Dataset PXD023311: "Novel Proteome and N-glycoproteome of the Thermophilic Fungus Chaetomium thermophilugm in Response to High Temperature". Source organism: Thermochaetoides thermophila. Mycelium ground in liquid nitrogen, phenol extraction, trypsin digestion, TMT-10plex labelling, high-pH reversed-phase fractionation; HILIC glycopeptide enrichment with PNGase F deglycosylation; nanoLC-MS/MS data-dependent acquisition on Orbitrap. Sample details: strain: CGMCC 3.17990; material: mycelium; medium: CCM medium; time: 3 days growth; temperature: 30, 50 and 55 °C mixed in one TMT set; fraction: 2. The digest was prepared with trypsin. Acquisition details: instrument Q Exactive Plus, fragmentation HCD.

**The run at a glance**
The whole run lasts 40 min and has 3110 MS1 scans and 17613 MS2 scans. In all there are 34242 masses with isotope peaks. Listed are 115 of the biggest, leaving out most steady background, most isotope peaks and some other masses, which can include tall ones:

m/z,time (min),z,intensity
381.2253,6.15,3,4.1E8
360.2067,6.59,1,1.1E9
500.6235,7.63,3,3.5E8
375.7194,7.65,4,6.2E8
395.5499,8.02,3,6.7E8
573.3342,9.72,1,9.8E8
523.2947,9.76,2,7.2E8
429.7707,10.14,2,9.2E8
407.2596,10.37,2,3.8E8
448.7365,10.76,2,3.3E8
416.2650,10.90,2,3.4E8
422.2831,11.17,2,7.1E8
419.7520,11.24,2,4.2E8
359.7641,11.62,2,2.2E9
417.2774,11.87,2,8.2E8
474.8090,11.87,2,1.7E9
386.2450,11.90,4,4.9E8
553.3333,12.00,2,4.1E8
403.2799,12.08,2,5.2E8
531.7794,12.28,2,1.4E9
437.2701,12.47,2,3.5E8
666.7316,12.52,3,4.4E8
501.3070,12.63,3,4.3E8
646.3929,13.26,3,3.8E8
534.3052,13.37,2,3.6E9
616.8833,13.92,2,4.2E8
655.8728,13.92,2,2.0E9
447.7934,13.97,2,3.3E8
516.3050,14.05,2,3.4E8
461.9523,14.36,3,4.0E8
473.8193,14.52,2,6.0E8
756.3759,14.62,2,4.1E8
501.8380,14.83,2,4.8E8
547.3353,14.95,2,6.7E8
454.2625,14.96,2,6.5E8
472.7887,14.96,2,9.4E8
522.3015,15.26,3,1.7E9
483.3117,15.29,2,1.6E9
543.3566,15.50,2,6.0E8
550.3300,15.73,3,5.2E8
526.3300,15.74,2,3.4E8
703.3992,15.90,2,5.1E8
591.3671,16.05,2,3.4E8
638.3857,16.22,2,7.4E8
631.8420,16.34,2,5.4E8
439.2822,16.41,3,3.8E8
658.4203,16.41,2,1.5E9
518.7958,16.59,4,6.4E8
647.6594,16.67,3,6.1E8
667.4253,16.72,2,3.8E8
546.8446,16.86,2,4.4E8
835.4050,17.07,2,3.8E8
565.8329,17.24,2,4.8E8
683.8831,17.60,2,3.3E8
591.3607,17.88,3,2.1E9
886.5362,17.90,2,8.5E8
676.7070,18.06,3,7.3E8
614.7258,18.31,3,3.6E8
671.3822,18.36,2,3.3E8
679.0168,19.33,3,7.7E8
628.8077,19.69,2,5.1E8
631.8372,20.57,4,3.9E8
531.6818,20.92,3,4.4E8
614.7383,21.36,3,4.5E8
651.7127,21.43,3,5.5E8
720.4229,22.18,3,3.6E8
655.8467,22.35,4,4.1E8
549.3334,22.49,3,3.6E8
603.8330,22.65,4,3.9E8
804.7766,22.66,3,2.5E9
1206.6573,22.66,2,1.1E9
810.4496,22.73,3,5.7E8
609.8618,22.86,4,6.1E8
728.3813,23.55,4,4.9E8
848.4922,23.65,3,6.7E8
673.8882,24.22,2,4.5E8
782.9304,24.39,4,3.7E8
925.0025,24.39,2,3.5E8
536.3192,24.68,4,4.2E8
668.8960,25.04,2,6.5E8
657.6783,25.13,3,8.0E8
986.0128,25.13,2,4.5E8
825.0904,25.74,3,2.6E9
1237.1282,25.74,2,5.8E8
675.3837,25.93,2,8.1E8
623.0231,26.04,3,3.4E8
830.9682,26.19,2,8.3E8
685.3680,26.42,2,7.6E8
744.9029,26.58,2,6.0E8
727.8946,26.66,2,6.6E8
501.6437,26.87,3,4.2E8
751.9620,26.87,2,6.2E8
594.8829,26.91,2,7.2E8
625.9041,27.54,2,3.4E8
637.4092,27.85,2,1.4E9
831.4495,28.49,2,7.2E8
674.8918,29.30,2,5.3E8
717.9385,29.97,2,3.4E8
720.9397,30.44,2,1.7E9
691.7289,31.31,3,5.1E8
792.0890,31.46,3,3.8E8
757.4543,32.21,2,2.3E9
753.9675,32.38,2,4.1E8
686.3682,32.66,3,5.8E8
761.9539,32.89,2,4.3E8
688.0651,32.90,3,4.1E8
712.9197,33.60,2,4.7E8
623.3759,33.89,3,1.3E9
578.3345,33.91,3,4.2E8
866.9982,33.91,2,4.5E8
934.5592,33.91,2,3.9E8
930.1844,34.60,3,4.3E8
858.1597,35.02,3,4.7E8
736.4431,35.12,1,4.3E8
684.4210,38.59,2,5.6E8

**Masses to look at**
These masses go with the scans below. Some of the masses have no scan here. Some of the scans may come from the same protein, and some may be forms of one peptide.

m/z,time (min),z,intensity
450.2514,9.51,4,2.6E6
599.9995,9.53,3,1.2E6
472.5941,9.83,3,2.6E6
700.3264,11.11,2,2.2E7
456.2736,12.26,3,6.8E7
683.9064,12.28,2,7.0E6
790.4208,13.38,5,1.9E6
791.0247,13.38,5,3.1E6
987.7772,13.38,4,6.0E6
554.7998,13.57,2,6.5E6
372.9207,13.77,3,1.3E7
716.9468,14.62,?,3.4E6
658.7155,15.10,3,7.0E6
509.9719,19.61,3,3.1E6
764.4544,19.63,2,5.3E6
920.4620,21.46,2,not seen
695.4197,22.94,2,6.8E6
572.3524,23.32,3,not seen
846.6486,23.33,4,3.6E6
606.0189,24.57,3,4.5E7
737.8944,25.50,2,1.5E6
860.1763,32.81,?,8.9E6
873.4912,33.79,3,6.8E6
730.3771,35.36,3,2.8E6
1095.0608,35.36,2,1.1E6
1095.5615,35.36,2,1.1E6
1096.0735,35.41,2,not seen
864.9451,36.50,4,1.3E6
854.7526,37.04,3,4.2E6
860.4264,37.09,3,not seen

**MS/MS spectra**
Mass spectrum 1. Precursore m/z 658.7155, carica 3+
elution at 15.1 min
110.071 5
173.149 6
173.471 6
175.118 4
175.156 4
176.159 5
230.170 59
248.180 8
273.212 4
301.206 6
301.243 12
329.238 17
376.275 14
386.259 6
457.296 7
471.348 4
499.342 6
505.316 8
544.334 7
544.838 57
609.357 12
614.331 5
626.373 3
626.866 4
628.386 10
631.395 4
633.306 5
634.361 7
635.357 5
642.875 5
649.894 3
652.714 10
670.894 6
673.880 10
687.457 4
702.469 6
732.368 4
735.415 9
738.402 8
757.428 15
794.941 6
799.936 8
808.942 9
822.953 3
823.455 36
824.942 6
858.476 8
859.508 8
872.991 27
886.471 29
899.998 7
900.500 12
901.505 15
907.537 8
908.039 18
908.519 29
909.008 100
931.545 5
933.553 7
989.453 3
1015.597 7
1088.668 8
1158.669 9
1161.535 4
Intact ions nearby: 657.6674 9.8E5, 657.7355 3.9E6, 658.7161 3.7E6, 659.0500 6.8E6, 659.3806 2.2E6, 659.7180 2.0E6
Explained peaks: 230.170 is tag ion; 544.838 is y5++; 823.455 is y10++; 886.471 is b6+; 329.238 is b1+; 757.428 is b5+; 376.275 is y1+; 609.357 is y6++; 301.243 is a1+; 628.386 is b4+; 652.714 is precursor-H2O+++; 673.880 is y7++; 735.415 is b9++; 738.402 is y8++; 505.316 is y2+; 1088.668 is y5+; 799.936 is b10++; 858.476 is a6+; 634.361 is y3+; 499.342 is b3+; 670.894 is b8++; 794.941 is y9++; 386.259 is b2+; 471.348 is a3+
Ranking:
1. (+229.16)-VGLEEEPK(+229.16)EEK(+229.16) [firm]

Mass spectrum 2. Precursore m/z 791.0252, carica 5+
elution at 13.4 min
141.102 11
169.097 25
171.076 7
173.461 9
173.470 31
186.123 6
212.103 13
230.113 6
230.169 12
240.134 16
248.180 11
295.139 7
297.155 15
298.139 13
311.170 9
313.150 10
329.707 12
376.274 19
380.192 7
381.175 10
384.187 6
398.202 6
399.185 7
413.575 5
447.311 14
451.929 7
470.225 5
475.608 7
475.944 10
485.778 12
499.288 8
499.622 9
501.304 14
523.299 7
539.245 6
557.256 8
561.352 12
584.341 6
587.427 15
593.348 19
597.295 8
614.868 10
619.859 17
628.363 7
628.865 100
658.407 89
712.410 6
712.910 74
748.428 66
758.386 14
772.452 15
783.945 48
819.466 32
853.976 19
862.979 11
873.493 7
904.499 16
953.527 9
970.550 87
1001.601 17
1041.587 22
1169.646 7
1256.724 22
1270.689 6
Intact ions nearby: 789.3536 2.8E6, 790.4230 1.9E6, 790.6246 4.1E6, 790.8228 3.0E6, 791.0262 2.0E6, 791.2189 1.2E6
Explained peaks: 628.865 is b8++; 658.407 is y4+; 970.550 is y7+; 712.910 is b10++; 748.428 is b11++; 783.945 is b12++; 819.466 is b13++; 169.097 is int(AP); 1041.587 is y8+; 1256.724 is b8+; 853.976 is b14-H2O++; 376.274 is y1+; 593.348 is b7++; 619.859 is b8-H2O++; 1001.601 is b5+; 904.499 is b15-H2O++; 240.134 is int(APA); 772.452 is y5+; 297.155 is int(PAQ); 587.427 is b1+; 501.304 is b5++; 447.311 is y2+; 212.103 is int(NP); 298.139 is int(PAE); 329.707 is y4++; 485.778 is y7++; 561.352 is y3+; 230.169 is tag ion; 141.102 is int(AP-CO); 862.979 is b14++; 313.150 is int(PTN); 311.170 is int(APAA); 953.527 is y7-NH3+; 557.256 is int(PAETAS); 597.295 is int(PAQTQA); 873.493 is y6+; 1169.646 is y9+; 295.139 is int(PTN-H2O); 399.185 is int(TPAE); 384.187 is int(SPAQ); 230.113 is int(QT); 398.202 is int(PAQT); 1270.689 is y10+; 584.341 is b7-H2O++; 470.225 is int(PAETA)
Ranking:
1. (+229.16)-K(+229.16)PSTEPSAPAAAASTPAETASPAQTQAPTNPNAK(+229.16) selected as M+3 [firm]

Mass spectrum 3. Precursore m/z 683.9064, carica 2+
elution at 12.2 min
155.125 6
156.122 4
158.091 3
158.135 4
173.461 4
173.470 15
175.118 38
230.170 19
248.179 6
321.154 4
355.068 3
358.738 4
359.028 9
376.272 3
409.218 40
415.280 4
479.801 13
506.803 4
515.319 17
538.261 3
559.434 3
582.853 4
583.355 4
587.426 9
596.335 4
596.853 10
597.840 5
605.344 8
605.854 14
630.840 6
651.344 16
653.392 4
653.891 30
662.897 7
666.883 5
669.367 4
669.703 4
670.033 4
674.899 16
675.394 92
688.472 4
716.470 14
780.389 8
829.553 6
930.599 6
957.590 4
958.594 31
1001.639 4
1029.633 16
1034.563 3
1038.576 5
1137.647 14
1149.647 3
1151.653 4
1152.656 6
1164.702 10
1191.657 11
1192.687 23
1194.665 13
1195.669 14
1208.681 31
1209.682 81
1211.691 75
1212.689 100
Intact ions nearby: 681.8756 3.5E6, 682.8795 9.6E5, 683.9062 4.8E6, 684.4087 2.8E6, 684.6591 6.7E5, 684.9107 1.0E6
Explained peaks: 675.394 is precursor-NH3++; 409.218 is y3+; 175.118 is y1+; 958.594 is b4+; 1192.687 is b6+; 230.170 is tag ion; 515.319 is b5++; 674.899 is precursor-H2O++; 1029.633 is b5+; 651.344 is y5+; 716.470 is b2+; 479.801 is b4++; 1164.702 is a6+; 596.853 is b6++; 587.426 is b1+; 780.389 is y6+; 930.599 is a4+; 829.553 is b3+; 321.154 is y2-NH3+; 1001.639 is a5+; 506.803 is b5-NH3++; 688.472 is a2+; 538.261 is y4+; 158.091 is y1-NH3+; 559.434 is a1+
Ranking:
1. (+229.16)-K(+229.16)EIEAYR [firm]

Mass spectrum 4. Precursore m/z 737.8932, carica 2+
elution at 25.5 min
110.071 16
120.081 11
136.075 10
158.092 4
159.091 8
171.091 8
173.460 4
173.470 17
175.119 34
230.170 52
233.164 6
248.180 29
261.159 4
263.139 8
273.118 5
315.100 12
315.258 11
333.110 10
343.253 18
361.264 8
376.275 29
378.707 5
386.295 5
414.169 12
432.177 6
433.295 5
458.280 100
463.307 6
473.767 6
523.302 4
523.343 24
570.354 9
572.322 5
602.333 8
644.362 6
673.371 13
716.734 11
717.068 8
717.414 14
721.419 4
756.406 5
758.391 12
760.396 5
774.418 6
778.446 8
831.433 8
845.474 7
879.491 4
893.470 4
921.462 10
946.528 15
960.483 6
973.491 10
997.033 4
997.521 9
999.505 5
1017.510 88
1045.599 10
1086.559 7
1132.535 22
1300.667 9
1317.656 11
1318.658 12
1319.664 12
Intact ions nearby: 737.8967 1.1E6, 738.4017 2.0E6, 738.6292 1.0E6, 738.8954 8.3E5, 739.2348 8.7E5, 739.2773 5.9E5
Explained peaks: 458.280 is b2+; 1017.510 is y10+; 230.170 is tag ion; 175.119 is y1+; 1132.535 is y11+; 343.253 is b1+; 315.258 is a1+; 973.491 is b8+; 1300.667 is b11+; 831.433 is y9+; 159.091 is W immonium; 644.362 is b3+; 273.118 is y2-NH3+; 760.396 is y8+; 999.505 is y10-H2O+; 158.092 is y1-NH3+
Ranking:
1. (+229.16)-LN(+0.98)WASGGGLVDR [firm]

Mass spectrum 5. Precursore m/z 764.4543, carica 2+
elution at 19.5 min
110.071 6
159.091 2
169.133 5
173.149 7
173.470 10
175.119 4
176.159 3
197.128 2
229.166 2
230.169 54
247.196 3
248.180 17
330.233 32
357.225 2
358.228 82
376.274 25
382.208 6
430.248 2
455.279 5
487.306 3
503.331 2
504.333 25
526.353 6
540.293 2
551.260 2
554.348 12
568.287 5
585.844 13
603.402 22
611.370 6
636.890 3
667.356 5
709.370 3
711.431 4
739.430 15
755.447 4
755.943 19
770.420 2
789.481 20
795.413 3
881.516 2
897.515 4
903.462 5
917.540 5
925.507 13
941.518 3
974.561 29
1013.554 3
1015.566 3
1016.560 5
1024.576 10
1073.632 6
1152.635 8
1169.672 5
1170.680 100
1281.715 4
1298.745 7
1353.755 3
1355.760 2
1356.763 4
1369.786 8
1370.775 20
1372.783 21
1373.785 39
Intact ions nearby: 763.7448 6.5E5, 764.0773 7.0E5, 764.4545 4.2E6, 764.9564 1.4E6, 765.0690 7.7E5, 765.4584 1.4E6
Explained peaks: 1170.680 is y8+; 358.228 is b1+; 230.169 is tag ion; 330.233 is a1+; 974.561 is y6+; 504.333 is y2+; 376.274 is y1+; 603.402 is y3+; 789.481 is y4+; 755.943 is precursor-NH3++; 739.430 is b5+; 585.844 is y8++; 925.507 is b6+; 554.348 is b3+; 1024.576 is b7+; 1152.635 is b8+; 526.353 is a3+; 611.370 is b4+; 1073.632 is y7+; 382.208 is int(PVGQ); 917.540 is y5+; 169.133 is int(PV-CO); 455.279 is b2+; 667.356 is int(PVGQWV); 568.287 is int(PVGQW); 711.431 is a5+; 897.515 is a6+; 755.447 is precursor-H2O++; 487.306 is y2-NH3+; 197.128 is int(PV); 159.091 is W immonium
Ranking:
1. (+229.16)-QPVGQWVQK(+229.16) [firm]

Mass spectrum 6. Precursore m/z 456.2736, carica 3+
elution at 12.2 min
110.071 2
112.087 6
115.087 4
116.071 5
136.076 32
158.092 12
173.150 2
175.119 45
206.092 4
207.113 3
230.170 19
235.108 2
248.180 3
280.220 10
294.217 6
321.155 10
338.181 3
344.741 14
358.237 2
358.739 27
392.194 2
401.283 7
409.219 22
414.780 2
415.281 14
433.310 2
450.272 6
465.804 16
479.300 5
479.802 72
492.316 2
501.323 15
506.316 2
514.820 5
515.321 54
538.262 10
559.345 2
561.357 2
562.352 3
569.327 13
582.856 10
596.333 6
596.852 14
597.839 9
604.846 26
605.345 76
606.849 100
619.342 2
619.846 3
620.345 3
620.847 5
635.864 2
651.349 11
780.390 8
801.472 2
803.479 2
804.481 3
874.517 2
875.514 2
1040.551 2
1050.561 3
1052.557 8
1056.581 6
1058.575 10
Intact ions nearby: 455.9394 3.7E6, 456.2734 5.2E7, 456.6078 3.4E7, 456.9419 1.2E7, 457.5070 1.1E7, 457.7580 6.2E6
Same neutral mass as scan 3, at another charge and at about the same time. Shared peaks include scan 3's b4++, b5++, b6++, y1+, y3+, y4+, y5+ and y6+.
Explained peaks: 479.802 is b4++; 515.321 is b5++; 175.119 is y1+; 136.076 is Y immonium; 358.739 is b2++; 409.219 is y3+; 230.170 is tag ion; 415.281 is b3++; 596.852 is b6++; 158.092 is y1-NH3+; 651.349 is y5+; 538.262 is y4+; 321.155 is y2-NH3+; 780.390 is y6+; 112.087 is R-NH3 immonium; 294.217 is b1++; 450.272 is precursor-H2O+++; 338.181 is y2+; 207.113 is int(AY-CO); 392.194 is y3-NH3+; 235.108 is int(AY); 506.316 is b5-H2O++
Ranking:
1. (+229.16)-K(+229.16)EIEAYR [firm]

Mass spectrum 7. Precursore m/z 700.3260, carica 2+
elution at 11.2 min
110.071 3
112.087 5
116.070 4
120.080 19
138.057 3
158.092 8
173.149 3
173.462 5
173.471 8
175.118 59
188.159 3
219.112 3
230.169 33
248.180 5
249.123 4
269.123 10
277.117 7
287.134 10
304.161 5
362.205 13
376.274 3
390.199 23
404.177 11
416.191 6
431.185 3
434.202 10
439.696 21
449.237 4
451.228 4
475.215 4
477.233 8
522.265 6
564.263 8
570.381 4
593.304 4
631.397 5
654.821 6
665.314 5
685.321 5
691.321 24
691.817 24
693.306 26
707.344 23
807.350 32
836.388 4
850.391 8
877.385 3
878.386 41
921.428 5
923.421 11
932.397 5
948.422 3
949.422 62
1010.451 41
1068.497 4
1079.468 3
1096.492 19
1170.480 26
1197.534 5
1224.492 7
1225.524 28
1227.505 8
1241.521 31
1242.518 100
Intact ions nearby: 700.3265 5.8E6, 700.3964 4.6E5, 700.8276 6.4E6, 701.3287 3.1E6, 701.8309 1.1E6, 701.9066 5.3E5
Explained peaks: 949.422 is b7+; 175.118 is y1+; 1010.451 is y9+; 878.386 is b6+; 230.169 is tag ion; 807.350 is b5+; 1225.524 is b9+; 693.306 is b4+; 691.817 is precursor-NH3++; 691.321 is precursor-H2O++; 390.199 is b1+; 707.344 is y6+; 120.080 is F immonium; 1096.492 is b8+; 362.205 is a1+; 923.421 is y8+; 434.202 is y3-NH3+; 287.134 is y2-NH3+; 564.263 is b3+; 477.233 is b2+; 158.092 is y1-NH3+; 850.391 is a6+; 277.117 is int(FE); 522.265 is y4+; 112.087 is R-NH3 immonium; 921.428 is a7+; 665.314 is a4+; 932.397 is b7-NH3+; 1197.534 is a9+; 304.161 is y2+; 593.304 is y5+; 449.237 is a2+; 836.388 is y7+; 1068.497 is a8+; 249.123 is int(FE-CO); 451.228 is y3+; 1079.468 is b8-NH3+; 219.112 is int(AF)
Ranking:
1. (+229.16)-C(+57.02)SSENAAFER [firm]

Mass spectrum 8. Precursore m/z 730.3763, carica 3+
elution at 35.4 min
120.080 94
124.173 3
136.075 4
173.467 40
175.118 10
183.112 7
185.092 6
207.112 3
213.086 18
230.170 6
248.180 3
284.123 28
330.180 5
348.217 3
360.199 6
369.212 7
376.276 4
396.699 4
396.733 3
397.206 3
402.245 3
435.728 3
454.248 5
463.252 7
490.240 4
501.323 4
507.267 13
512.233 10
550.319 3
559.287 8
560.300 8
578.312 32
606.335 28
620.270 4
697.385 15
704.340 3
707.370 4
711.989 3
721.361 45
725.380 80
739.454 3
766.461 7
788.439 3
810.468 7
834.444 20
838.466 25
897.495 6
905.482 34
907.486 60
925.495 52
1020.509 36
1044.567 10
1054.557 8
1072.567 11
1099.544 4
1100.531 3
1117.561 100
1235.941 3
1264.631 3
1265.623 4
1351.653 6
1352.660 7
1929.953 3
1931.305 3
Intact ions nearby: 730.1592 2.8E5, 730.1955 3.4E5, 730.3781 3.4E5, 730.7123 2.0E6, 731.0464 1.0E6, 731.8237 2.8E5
Explained peaks: 1117.561 is y10+; 120.080 is F immonium; 725.380 is b5+; 907.486 is b7-H2O+; 925.495 is b7+; 721.361 is y6+; 1020.509 is y9+; 905.482 is y8+; 578.312 is b4+; 284.123 is int(PDA); 606.335 is y5+; 838.466 is b6+; 834.444 is y7+; 213.086 is int(PD); 697.385 is a5+; 507.267 is y4+; 1072.567 is b8+; 512.233 is int(PDAID); 175.118 is y1+; 1044.567 is a8+; 559.287 is y10++; 560.300 is b4-H2O+; 1054.557 is b8-H2O+; 1352.660 is y12+ 13C; 810.468 is a6+; 185.092 is int(PD-CO); 1351.653 is y12+; 230.170 is tag ion; 360.199 is y3+; 897.495 is a7+; 1099.544 is y10-H2O+; 490.240 is y4-NH3+; 707.370 is b5-H2O+; 1265.623 is y11+ 13C; 1100.531 is y10-NH3+; 1264.631 is y11+; 704.340 is y6-NH3+; 397.206 is int(PDAI); 550.319 is a4+
Ranking:
1. (+229.16)-FGGSFISFPDAIDVFGQR [firm]

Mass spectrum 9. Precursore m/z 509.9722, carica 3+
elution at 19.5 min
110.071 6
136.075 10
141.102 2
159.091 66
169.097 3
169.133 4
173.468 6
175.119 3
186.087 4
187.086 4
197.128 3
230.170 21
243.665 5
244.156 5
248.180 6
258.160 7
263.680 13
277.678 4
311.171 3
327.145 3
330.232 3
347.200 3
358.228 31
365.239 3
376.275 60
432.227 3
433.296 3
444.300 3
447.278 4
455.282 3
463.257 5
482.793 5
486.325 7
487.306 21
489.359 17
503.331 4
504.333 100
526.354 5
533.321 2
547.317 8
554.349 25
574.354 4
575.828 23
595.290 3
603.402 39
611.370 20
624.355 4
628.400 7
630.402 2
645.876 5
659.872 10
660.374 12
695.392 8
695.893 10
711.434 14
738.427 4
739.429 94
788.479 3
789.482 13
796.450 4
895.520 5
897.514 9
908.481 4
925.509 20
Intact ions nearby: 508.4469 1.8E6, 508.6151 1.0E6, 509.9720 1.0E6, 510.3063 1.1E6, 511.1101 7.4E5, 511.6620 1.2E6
Same neutral mass as scan 5, at another charge and at about the same time. Recurring here: that scan's b3+, b4+, b5+, b6+, y1+, y2+, y3+ and y4+.
Explained peaks: 504.333 is y2+; 739.429 is b5+; 159.091 is W immonium; 376.275 is y1+; 603.402 is y3+; 358.228 is b1+; 554.349 is b3+; 230.170 is tag ion; 487.306 is y2-NH3+; 611.370 is b4+; 925.509 is b6+; 711.434 is a5+; 789.482 is y4+; 897.514 is a6+; 486.325 is y2-H2O+; 526.354 is a3+; 244.156 is y2-NH3++; 169.133 is int(PV-CO); 186.087 is int(GQ); 908.481 is b6-NH3+; 197.128 is int(PV); 330.232 is a1+; 455.282 is b2+
Ranking:
1. (+229.16)-QPVGQWVQK(+229.16) [firm]

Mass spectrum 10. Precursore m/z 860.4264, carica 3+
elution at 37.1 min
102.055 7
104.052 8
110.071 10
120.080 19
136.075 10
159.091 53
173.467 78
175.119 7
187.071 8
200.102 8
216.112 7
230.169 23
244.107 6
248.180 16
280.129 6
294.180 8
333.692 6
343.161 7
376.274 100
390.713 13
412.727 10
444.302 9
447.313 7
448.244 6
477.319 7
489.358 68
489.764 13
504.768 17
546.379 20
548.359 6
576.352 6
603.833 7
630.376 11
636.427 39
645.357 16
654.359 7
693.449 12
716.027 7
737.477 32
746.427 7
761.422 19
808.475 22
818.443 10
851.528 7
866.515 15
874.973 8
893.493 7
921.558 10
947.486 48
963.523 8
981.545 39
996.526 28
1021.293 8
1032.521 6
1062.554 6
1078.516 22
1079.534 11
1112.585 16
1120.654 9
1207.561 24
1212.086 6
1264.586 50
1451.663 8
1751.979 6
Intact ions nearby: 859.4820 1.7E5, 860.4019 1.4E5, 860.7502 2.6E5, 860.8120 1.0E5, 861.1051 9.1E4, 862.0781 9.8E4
Explained peaks: 376.274 is y1+; 489.358 is y2+; 159.091 is W immonium; 1264.586 is b9+; 947.486 is b6+; 636.427 is y3+; 981.545 is y6+; 737.477 is y4+; 1207.561 is b8+; 230.169 is tag ion; 1078.516 is b7+; 761.422 is b4+; 120.080 is F immonium; 1112.585 is y7+; 866.515 is y5+; 630.376 is b3+; 818.443 is b5+; 444.302 is b2+; 963.523 is y6-H2O+; 104.052 is M immonium; 187.071 is int(GE); 102.055 is E immonium
Ranking:
1. (+229.16)-TLWMGEMEGW(+15.99)MDETFIK(+229.16) selected as M+1 [fair]
2. (+229.16)-TLWMGEMEGWM(+15.99)DETFIK(+229.16) selected as M+1 [speculative]
These differ only in where the modification sits.

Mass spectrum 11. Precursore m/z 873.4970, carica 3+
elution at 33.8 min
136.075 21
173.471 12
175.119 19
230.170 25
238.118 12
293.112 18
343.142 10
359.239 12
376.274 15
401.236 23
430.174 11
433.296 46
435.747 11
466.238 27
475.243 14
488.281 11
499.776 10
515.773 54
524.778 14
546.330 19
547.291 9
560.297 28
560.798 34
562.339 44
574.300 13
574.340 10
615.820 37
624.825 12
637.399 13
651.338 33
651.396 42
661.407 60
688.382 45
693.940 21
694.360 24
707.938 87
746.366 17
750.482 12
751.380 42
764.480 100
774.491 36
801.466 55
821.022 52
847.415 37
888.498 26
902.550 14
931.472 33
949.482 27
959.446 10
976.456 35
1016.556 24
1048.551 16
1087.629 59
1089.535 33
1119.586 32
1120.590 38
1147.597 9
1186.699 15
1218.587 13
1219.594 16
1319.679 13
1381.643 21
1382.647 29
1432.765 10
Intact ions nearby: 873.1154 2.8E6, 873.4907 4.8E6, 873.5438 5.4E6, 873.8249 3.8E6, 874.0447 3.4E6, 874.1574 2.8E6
Explained peaks: 661.407 is y4+; 1087.629 is y8+; 801.466 is b6+; 433.296 is y2+; 688.382 is b5+; 562.339 is y3+; 774.491 is y5+; 888.498 is b7+; 230.170 is tag ion; 1016.556 is b8+; 1186.699 is y9+; 376.274 is y1+; 902.550 is y6+; 1319.679 is b11+; 574.340 is b4+; 1432.765 is b12+; 1147.597 is b9+
Ranking:
1. (+229.16)-GSSINISQMTALVGQQIVEGK(+229.16) [good]

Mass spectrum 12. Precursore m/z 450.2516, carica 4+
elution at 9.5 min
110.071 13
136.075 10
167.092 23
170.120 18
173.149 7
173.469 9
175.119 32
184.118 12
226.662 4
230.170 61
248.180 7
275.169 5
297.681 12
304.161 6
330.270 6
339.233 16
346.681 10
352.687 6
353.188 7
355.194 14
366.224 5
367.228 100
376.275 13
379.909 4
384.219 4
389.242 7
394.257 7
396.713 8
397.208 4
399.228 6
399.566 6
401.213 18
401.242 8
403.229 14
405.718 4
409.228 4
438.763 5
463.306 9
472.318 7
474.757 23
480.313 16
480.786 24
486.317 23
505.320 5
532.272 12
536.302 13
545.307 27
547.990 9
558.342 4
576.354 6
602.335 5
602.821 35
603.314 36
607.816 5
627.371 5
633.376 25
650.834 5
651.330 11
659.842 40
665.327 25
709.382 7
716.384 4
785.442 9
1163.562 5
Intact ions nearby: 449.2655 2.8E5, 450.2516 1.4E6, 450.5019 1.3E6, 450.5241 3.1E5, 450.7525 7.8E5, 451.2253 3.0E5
Explained peaks: 367.228 is b1+; 230.170 is tag ion; 659.842 is y9++; 603.314 is y5+; 602.821 is y8++; 175.119 is y1+; 545.307 is y7++; 480.786 is y6++; 480.313 is b2+; 339.233 is a1+; 355.194 is b4++; 403.229 is y3+; 536.302 is y7-H2O++; 110.071 is H immonium; 297.681 is b3++; 184.118 is b1++; 532.272 is y4+; 651.330 is y9-NH3++; 346.681 is b4-NH3++; 709.382 is b4+; 399.566 is b6+++ 13C; 304.161 is y2+; 399.228 is b6+++; 602.335 is int(DEK(+229.16)); 650.834 is y9-H2O++; 716.384 is y10++; 558.342 is int(EK(+229.16)A)
Ranking:
1. (+229.16)-HINDEK(+229.16)AEVER [firm]

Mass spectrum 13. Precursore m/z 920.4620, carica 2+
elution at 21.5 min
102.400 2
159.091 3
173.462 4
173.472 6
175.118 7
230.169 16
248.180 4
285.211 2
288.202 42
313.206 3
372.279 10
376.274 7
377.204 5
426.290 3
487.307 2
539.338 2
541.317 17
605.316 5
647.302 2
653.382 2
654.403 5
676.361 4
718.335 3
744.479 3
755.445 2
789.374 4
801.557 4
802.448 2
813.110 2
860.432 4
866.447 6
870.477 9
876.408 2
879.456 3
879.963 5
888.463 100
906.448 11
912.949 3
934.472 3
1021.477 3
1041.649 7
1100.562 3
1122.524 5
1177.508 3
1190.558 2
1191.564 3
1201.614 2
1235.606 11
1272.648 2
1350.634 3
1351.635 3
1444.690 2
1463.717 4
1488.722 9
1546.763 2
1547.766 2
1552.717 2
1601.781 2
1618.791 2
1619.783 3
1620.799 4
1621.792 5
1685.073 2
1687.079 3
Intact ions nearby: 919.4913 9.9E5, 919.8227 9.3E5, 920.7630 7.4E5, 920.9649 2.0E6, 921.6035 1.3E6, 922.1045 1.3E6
Explained peaks: 888.463 is precursor-CH4SO++; 288.202 is y2+; 541.317 is b3-CH4SO+; 230.169 is tag ion; 906.448 is y8+; 1235.606 is y11+; 870.477 is b6-CH4SO+; 1488.722 is b12-CH4SO+; 175.118 is y1+; 1122.524 is y10+; 377.204 is b1+; 605.316 is b3+; 654.403 is b4-CH4SO+; 676.361 is y6+; 1463.717 is y13+; 1021.477 is y9+; 1100.562 is b8-CH4SO+; 1351.635 is y12+ 13C; 1350.634 is y12+; 426.290 is b2-CH4SO+; 934.472 is b6+; 1552.717 is b12+; 755.445 is b5-CH4SO+; 1201.614 is b9-CH4SO+; 1272.648 is b10-CH4SO+
Ranking:
1. (+229.16)-M(+15.99)IDITDTETATDLR [firm]

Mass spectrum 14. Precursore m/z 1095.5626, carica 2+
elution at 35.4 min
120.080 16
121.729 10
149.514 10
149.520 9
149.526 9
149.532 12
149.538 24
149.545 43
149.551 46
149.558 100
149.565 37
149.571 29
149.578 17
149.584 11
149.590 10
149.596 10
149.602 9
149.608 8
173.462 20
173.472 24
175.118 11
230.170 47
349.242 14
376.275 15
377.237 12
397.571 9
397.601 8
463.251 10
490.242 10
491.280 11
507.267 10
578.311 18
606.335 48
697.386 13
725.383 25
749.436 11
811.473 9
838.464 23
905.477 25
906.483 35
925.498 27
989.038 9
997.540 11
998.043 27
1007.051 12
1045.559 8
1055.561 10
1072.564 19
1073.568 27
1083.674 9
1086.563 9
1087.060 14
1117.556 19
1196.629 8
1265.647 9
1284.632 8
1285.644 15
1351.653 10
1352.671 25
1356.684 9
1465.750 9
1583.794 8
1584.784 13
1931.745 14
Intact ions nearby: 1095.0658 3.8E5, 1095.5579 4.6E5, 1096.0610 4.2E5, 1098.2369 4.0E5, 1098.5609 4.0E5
Explained peaks: 606.335 is y5+; 230.170 is tag ion; 906.483 is y8+ 13C; 925.498 is b7+; 1073.568 is b8+ 13C; 725.383 is b5+; 905.477 is y8+; 838.464 is b6+; 1072.564 is b8+; 1117.556 is y10+; 578.311 is b4+; 120.080 is F immonium; 1285.644 is b10+ 13C; 349.242 is a1+; 697.386 is a5+; 1584.784 is b13+ 13C; 377.237 is b1+; 175.118 is y1+; 491.280 is b3+; 1351.653 is y12+; 490.242 is y4-NH3+; 507.267 is y4+; 1284.632 is b10+; 1583.794 is b13+
Ranking:
1. (+229.16)-FGGSFISFPDAIDVFGQR selected as M+1 [firm]

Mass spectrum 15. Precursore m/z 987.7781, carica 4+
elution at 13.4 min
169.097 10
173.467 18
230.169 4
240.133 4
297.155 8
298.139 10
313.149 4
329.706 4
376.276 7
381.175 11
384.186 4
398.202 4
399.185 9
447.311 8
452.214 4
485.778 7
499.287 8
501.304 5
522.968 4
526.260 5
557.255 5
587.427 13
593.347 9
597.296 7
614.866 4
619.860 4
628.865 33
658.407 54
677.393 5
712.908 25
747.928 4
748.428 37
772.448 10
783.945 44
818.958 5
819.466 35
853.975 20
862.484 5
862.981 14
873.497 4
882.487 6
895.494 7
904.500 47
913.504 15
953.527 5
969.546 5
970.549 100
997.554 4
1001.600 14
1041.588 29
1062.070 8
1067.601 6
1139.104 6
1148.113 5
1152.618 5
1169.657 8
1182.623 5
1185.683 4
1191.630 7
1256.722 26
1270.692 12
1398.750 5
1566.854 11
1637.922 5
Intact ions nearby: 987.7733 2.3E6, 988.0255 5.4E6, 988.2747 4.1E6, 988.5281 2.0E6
Explained peaks: 970.549 is y7+; 658.407 is y4+; 904.500 is b15-H2O++; 783.945 is b12++; 748.428 is b11++; 819.466 is b13++; 628.865 is b8++; 1041.588 is y8+; 1256.722 is b8+; 712.908 is b10++; 853.975 is b14-H2O++; 913.504 is b15++; 862.981 is b14++; 1001.600 is b5+; 587.427 is b1+; 1270.692 is y10+; 169.097 is int(AP); 772.448 is y5+; 298.139 is int(PAE); 593.347 is b7++; 399.185 is int(TPAE); 297.155 is int(PAQ); 1062.070 is b18++; 447.311 is y2+; 485.778 is y7++; 597.296 is int(PAQTQA); 376.276 is y1+; 1191.630 is b21++; 1139.104 is b20-H2O++; 501.304 is b5++; 526.260 is int(PAQTQ); 557.255 is int(PAETAS); 953.527 is y7-NH3+; 1637.922 is b13+; 1182.623 is b21-H2O++; 1148.113 is b20++; 1152.618 is y9-NH3+; 677.393 is b9++; 1398.750 is y11+; 1185.683 is b7+; 240.133 is int(APA); 384.186 is int(SPAQ); 619.860 is b8-H2O++; 398.202 is int(PAQT); 313.149 is int(PTN); 873.497 is y6+; 230.169 is tag ion; 997.554 is b17++; 329.706 is y4++
Ranking:
1. (+229.16)-K(+229.16)PSTEPSAPAAAASTPAETASPAQTQAPTNPNAK(+229.16) [firm]

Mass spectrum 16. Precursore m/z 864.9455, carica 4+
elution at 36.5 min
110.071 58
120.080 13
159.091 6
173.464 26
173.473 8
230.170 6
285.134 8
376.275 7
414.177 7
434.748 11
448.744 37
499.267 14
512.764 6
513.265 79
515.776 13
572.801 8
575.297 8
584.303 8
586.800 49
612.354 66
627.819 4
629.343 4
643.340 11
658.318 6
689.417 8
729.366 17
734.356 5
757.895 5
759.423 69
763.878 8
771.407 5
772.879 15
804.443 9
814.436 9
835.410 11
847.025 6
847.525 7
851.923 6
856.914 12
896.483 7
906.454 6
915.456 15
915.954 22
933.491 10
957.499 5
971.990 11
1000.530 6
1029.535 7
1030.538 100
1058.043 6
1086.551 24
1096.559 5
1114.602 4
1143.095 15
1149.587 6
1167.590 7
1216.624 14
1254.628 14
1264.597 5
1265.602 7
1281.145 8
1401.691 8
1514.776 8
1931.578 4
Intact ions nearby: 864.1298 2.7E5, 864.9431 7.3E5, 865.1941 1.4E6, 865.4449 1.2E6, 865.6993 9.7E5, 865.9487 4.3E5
Explained peaks: none made
Ranking: unassigned

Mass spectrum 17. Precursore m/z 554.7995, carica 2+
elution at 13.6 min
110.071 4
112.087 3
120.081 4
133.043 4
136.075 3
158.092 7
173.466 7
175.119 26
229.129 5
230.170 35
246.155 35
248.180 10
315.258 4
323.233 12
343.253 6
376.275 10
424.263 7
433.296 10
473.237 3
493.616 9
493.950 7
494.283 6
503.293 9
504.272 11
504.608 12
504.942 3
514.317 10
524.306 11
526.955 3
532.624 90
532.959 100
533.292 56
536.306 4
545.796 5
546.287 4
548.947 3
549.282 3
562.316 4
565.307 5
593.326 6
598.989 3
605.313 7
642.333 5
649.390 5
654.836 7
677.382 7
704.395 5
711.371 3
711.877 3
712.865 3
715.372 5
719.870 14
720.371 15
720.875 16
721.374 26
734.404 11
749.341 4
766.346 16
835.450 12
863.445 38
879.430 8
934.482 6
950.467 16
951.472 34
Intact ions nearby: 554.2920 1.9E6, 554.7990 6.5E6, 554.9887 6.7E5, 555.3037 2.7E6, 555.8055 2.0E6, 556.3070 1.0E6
Explained peaks: 863.445 is b6+; 246.155 is y2+; 230.170 is tag ion; 175.119 is y1+; 766.346 is y7+; 835.450 is a6+; 734.404 is b5+; 514.317 is b3+; 677.382 is b4+; 158.092 is y1-NH3+; 934.482 is b7+; 343.253 is b1+; 229.129 is y2-NH3+; 545.796 is precursor-H2O++; 649.390 is a4+; 315.258 is a1+; 546.287 is precursor-NH3++; 136.075 is Y immonium; 112.087 is R-NH3 immonium
Ranking:
1. (+229.16)-LGNYGEAR [firm]

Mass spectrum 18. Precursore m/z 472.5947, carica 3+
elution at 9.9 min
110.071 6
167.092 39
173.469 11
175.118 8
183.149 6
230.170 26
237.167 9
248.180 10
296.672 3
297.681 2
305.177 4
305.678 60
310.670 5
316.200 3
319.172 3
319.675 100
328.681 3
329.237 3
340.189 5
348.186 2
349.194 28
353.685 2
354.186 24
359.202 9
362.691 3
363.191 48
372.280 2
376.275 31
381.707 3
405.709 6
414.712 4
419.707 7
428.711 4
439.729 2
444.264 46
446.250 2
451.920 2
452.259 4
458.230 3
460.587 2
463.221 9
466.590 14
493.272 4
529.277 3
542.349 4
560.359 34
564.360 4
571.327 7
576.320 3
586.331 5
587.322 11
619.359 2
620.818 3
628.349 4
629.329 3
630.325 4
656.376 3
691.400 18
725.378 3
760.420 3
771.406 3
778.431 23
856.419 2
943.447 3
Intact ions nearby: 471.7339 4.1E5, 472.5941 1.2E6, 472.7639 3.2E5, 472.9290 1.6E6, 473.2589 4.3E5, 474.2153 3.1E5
Explained peaks: 319.675 is b3++; 363.191 is b4++; 444.264 is b2+; 560.359 is y3+; 376.275 is y1+; 230.170 is tag ion; 354.186 is b4-H2O++; 778.431 is y5+; 691.400 is y4+; 466.590 is precursor-H2O+++; 237.167 is y2++; 463.221 is b6-H2O++; 419.707 is b5-H2O++; 110.071 is H immonium; 310.670 is b3-H2O++; 428.711 is b5++; 542.349 is y3-H2O+; 725.378 is b4+; 329.237 is b1+; 760.420 is y5-H2O+; 943.447 is b6+; 856.419 is b5+
Ranking:
1. (+229.16)-VDH(+57.02)SMSPK(+229.16) [good]

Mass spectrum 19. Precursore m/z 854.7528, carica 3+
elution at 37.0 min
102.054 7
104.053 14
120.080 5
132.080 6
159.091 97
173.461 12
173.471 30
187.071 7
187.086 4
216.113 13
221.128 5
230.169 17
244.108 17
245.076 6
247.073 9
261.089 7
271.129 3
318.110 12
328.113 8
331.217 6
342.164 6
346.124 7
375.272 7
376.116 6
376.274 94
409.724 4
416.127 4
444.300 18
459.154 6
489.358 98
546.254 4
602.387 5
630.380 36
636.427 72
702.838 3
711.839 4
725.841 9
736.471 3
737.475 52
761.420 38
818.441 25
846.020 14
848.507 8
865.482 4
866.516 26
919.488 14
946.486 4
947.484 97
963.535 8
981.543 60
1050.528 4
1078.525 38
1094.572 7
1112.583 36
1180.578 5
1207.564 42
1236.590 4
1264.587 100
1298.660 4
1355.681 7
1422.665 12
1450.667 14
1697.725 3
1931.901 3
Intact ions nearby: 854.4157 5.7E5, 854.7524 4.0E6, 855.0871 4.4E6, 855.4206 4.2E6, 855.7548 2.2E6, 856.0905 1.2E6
Explained peaks: 1264.587 is b9+; 489.358 is y2+; 159.091 is W immonium; 947.484 is b6+; 376.274 is y1+; 636.427 is y3+; 981.543 is y6+; 737.475 is y4+; 1207.564 is b8+; 1078.525 is b7+; 761.420 is b4+; 630.380 is b3+; 1112.583 is y7+; 866.516 is y5+; 818.441 is b5+; 444.300 is b2+; 230.169 is tag ion; 244.108 is int(GW); 104.053 is M immonium; 1450.667 is b10+; 919.488 is a6+; 216.113 is int(GW-CO); 318.110 is int(MGE); 1422.665 is a10+; 247.073 is int(MD); 963.535 is y6-H2O+; 848.507 is y5-H2O+; 328.113 is int(DET-H2O); 1355.681 is y9+; 261.089 is int(EM); 346.124 is int(DET); 187.071 is int(GE); 102.054 is E immonium; 1094.572 is y7-H2O+; 245.076 is int(DE); 331.217 is b1+; 376.116 is int(MDE); 120.080 is F immonium; 602.387 is a3+; 1050.528 is a7+; 1298.660 is y8+; 1236.590 is a9+
Ranking:
1. (+229.16)-TLWMGEMEGWMDETFIK(+229.16) [firm]

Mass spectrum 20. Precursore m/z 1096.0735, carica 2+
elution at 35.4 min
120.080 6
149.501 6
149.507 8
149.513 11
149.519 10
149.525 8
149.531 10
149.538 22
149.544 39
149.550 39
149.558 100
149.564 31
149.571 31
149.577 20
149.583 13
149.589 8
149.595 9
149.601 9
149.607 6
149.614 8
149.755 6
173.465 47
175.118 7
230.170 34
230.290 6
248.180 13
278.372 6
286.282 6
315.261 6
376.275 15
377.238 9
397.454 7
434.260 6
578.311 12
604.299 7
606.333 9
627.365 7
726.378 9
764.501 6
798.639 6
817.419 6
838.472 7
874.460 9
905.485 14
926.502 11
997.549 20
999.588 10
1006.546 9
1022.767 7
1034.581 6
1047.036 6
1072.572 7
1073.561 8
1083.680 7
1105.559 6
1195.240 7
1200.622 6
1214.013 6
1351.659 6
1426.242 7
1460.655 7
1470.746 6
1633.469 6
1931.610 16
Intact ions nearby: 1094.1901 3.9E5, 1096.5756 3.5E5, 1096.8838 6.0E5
Explained peaks: 230.170 is tag ion; 905.485 is y8+; 578.311 is b4+; 377.238 is b1+; 606.333 is y5+; 175.118 is y1+; 1072.572 is b8+; 838.472 is b6+; 1351.659 is y12+; 817.419 is y7-NH3+; 434.260 is b2+; 120.080 is F immonium
Ranking:
1. (+229.16)-FGGSFISFPDAIDVFGQR selected as M+2 [fair]

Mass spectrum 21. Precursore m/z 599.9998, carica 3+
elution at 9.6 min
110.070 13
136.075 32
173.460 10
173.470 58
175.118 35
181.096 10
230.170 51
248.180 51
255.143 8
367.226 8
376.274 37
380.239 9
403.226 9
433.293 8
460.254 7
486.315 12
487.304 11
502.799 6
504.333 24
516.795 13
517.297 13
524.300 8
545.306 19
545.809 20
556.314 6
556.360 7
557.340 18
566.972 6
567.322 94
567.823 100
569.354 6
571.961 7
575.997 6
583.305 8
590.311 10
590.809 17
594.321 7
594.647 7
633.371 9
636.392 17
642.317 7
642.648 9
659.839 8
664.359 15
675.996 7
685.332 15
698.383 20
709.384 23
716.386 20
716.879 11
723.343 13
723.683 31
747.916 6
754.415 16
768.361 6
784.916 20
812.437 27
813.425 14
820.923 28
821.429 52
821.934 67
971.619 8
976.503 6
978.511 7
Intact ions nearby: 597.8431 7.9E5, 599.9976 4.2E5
Same neutral mass as scan 12, in a different charge state and at about the same time. Recurring here: that scan's b1+, b4+, y1+, y3+, y7++, y9++ and y10++.
Explained peaks: 230.170 is tag ion; 175.118 is y1+; 812.437 is b10++; 709.384 is b4+; 698.383 is b8++; 716.386 is y10++; 545.809 is y7++ 13C; 545.306 is y7++; 110.070 is H immonium; 403.226 is y3+; 367.226 is b1+; 659.839 is y9++; 594.321 is precursor-NH3+++; 747.916 is b9++
Ranking:
1. (+229.16)-HINDEK(+229.16)AEVER [firm]

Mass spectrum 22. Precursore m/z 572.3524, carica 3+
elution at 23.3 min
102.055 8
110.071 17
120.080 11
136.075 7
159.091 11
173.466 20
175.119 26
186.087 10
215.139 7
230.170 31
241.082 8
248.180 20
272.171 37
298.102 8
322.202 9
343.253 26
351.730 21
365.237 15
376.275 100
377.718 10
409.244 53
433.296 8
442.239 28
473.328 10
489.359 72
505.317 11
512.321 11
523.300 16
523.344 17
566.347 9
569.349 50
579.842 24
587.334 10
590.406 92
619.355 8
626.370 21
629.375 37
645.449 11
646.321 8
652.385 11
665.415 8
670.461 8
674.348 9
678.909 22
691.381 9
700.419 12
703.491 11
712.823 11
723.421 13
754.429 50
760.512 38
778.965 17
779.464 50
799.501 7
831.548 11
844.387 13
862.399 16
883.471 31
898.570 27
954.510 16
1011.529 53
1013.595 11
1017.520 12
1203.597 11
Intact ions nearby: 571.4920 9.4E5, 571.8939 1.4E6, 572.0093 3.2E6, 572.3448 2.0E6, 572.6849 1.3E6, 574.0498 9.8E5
Explained peaks: 409.244 is b3++; 629.375 is b7++; 230.170 is tag ion; 898.570 is y8+; 175.119 is y1+; 579.842 is b6++; 678.909 is b8++; 351.730 is b2++; 523.300 is b5++; 1013.595 is y9+; 566.347 is precursor-H2O+++; 102.055 is E immonium; 670.461 is y6+; 799.501 is y7+
Ranking:
1. (+229.16)-K(+229.16)N(+0.98)DVELVVLAR [firm]

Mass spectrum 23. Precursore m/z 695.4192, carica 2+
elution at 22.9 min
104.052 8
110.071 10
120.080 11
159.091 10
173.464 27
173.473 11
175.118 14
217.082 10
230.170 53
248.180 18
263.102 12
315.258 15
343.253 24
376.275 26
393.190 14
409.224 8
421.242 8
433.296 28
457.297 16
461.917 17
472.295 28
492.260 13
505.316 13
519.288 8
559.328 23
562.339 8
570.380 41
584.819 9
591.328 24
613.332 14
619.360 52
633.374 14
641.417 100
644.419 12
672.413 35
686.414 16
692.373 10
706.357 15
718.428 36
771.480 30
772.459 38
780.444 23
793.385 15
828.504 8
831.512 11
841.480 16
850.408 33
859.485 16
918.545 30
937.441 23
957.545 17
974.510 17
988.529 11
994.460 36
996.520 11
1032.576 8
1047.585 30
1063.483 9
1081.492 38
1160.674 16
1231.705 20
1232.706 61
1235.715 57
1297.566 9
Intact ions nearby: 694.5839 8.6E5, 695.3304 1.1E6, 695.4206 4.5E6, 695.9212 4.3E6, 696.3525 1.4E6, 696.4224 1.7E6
Explained peaks: 230.170 is tag ion; 619.360 is y4+; 718.428 is y5+; 672.413 is b4+; 918.545 is y7+; 1047.585 is y8+; 771.480 is b5+; 433.296 is y2+; 472.295 is b2+; 376.275 is y1+; 343.253 is b1+; 559.328 is b3+; 957.545 is b7+; 686.414 is precursor-H2O++; 315.258 is a1+; 644.419 is a4+; 831.512 is y6+; 562.339 is y3+; 828.504 is b6+
Ranking:
1. (+229.16)-LESIVGEGK(+229.16) [firm]

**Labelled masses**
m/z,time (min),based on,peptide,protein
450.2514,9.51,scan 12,(+229.16)-HINDEK(+229.16)AEVER,DNA-directed RNA polymerase subunit (G0SCU7)
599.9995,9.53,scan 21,(+229.16)-HINDEK(+229.16)AEVER,DNA-directed RNA polymerase subunit (G0SCU7)
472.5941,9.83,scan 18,(+229.16)-VDH(+57.02)SMSPK(+229.16),Formyltetrahydrofolate deformylase-like protein (G0S0M1)
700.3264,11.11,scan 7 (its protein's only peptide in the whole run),(+229.16)-C(+57.02)SSENAAFER,Oxidoreductase-like protein (G0S2C0) (rests on one peptide)
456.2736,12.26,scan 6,(+229.16)-K(+229.16)EIEAYR,V-type proton ATPase subunit G (G0S9E2)
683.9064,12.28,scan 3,(+229.16)-K(+229.16)EIEAYR,V-type proton ATPase subunit G (G0S9E2)
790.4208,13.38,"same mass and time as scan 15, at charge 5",(+229.16)-K(+229.16)PSTEPSAPAAAASTPAETASPAQTQAPTNPNAK(+229.16),Eukaryotic translation initiation factor 2A (G0S2J1)
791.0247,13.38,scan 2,(+229.16)-K(+229.16)PSTEPSAPAAAASTPAETASPAQTQAPTNPNAK(+229.16) selected as M+3,Eukaryotic translation initiation factor 2A (G0S2J1)
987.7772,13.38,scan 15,(+229.16)-K(+229.16)PSTEPSAPAAAASTPAETASPAQTQAPTNPNAK(+229.16),Eukaryotic translation initiation factor 2A (G0S2J1)
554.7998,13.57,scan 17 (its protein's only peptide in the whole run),(+229.16)-LGNYGEAR,Mitochondrial fission 1 protein (G0S8I4) (rests on one peptide)
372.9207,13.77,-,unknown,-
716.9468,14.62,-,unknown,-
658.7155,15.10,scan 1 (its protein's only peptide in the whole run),(+229.16)-VGLEEEPK(+229.16)EEK(+229.16),Sec20 C-terminal domain-containing protein (G0SBP1) (rests on one peptide)
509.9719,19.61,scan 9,(+229.16)-QPVGQWVQK(+229.16),Eukaryotic translation initiation factor 2A (G0S2J1)
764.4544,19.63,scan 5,(+229.16)-QPVGQWVQK(+229.16),Eukaryotic translation initiation factor 2A (G0S2J1)
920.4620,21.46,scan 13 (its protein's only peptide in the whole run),(+229.16)-M(+15.99)IDITDTETATDLR,mitogen-activated protein kinase (G0S2A7) (rests on one peptide)
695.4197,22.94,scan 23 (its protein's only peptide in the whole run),(+229.16)-LESIVGEGK(+229.16),Conserved oligomeric Golgi complex subunit 8 (G0RZH8) (rests on one peptide)
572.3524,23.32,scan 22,(+229.16)-K(+229.16)N(+0.98)DVELVVLAR,Formyltetrahydrofolate deformylase-like protein (G0S0M1)
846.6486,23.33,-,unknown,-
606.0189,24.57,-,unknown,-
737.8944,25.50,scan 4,(+229.16)-LN(+0.98)WASGGGLVDR,RRM domain-containing protein (G0SC42)
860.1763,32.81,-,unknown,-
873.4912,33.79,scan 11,(+229.16)-GSSINISQMTALVGQQIVEGK(+229.16),DNA-directed RNA polymerase subunit (G0SCU7)
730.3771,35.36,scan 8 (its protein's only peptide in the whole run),(+229.16)-FGGSFISFPDAIDVFGQR,Putative amino acid sensor-independent protein (G0S623) (rests on one peptide)
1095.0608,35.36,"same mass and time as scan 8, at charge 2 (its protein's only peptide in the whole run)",(+229.16)-FGGSFISFPDAIDVFGQR,Putative amino acid sensor-independent protein (G0S623) (rests on one peptide)
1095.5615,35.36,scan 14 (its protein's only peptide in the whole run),(+229.16)-FGGSFISFPDAIDVFGQR selected as M+1,Putative amino acid sensor-independent protein (G0S623) (rests on one peptide)
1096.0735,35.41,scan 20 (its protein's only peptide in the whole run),(+229.16)-FGGSFISFPDAIDVFGQR selected as M+2 (uncertain),"Putative amino acid sensor-independent protein (G0S623), if the peptide is right (rests on one peptide)"
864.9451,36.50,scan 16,unknown,-
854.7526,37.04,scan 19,(+229.16)-TLWMGEMEGWMDETFIK(+229.16),RRM domain-containing protein (G0SC42)
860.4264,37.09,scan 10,(+229.16)-TLWMGEMEGW(+15.99)MDETFIK(+229.16) selected as M+1 (site uncertain),RRM domain-containing protein (G0SC42)

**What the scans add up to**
- Scans 2, 5, 9 and 15: 2 peptides of Eukaryotic translation initiation factor 2A (CTHT_0017410, G0S2J1, Chaetomium thermophilum). These scans cover residues 122-130 and 591-624 of its 677 residues.
- Scans 4, 10 and 19: 2 peptides of RRM domain-containing protein (CTHT_0055850, G0SC42, Chaetomium thermophilum). These scans cover residues 42-58 and 115-126 of its 393 residues.
- Scans 11, 12 and 21: 2 peptides of DNA-directed RNA polymerase subunit (CTHT_0058480, G0SCU7, Chaetomium thermophilum). These scans cover residues 698-708 and 769-789 of its 1756 residues.
- Scans 18 and 22: 2 peptides of Formyltetrahydrofolate deformylase-like protein (CTHT_0010500, G0S0M1, Chaetomium thermophilum). These scans cover residues 162-172 and 241-248 of its 285 residues.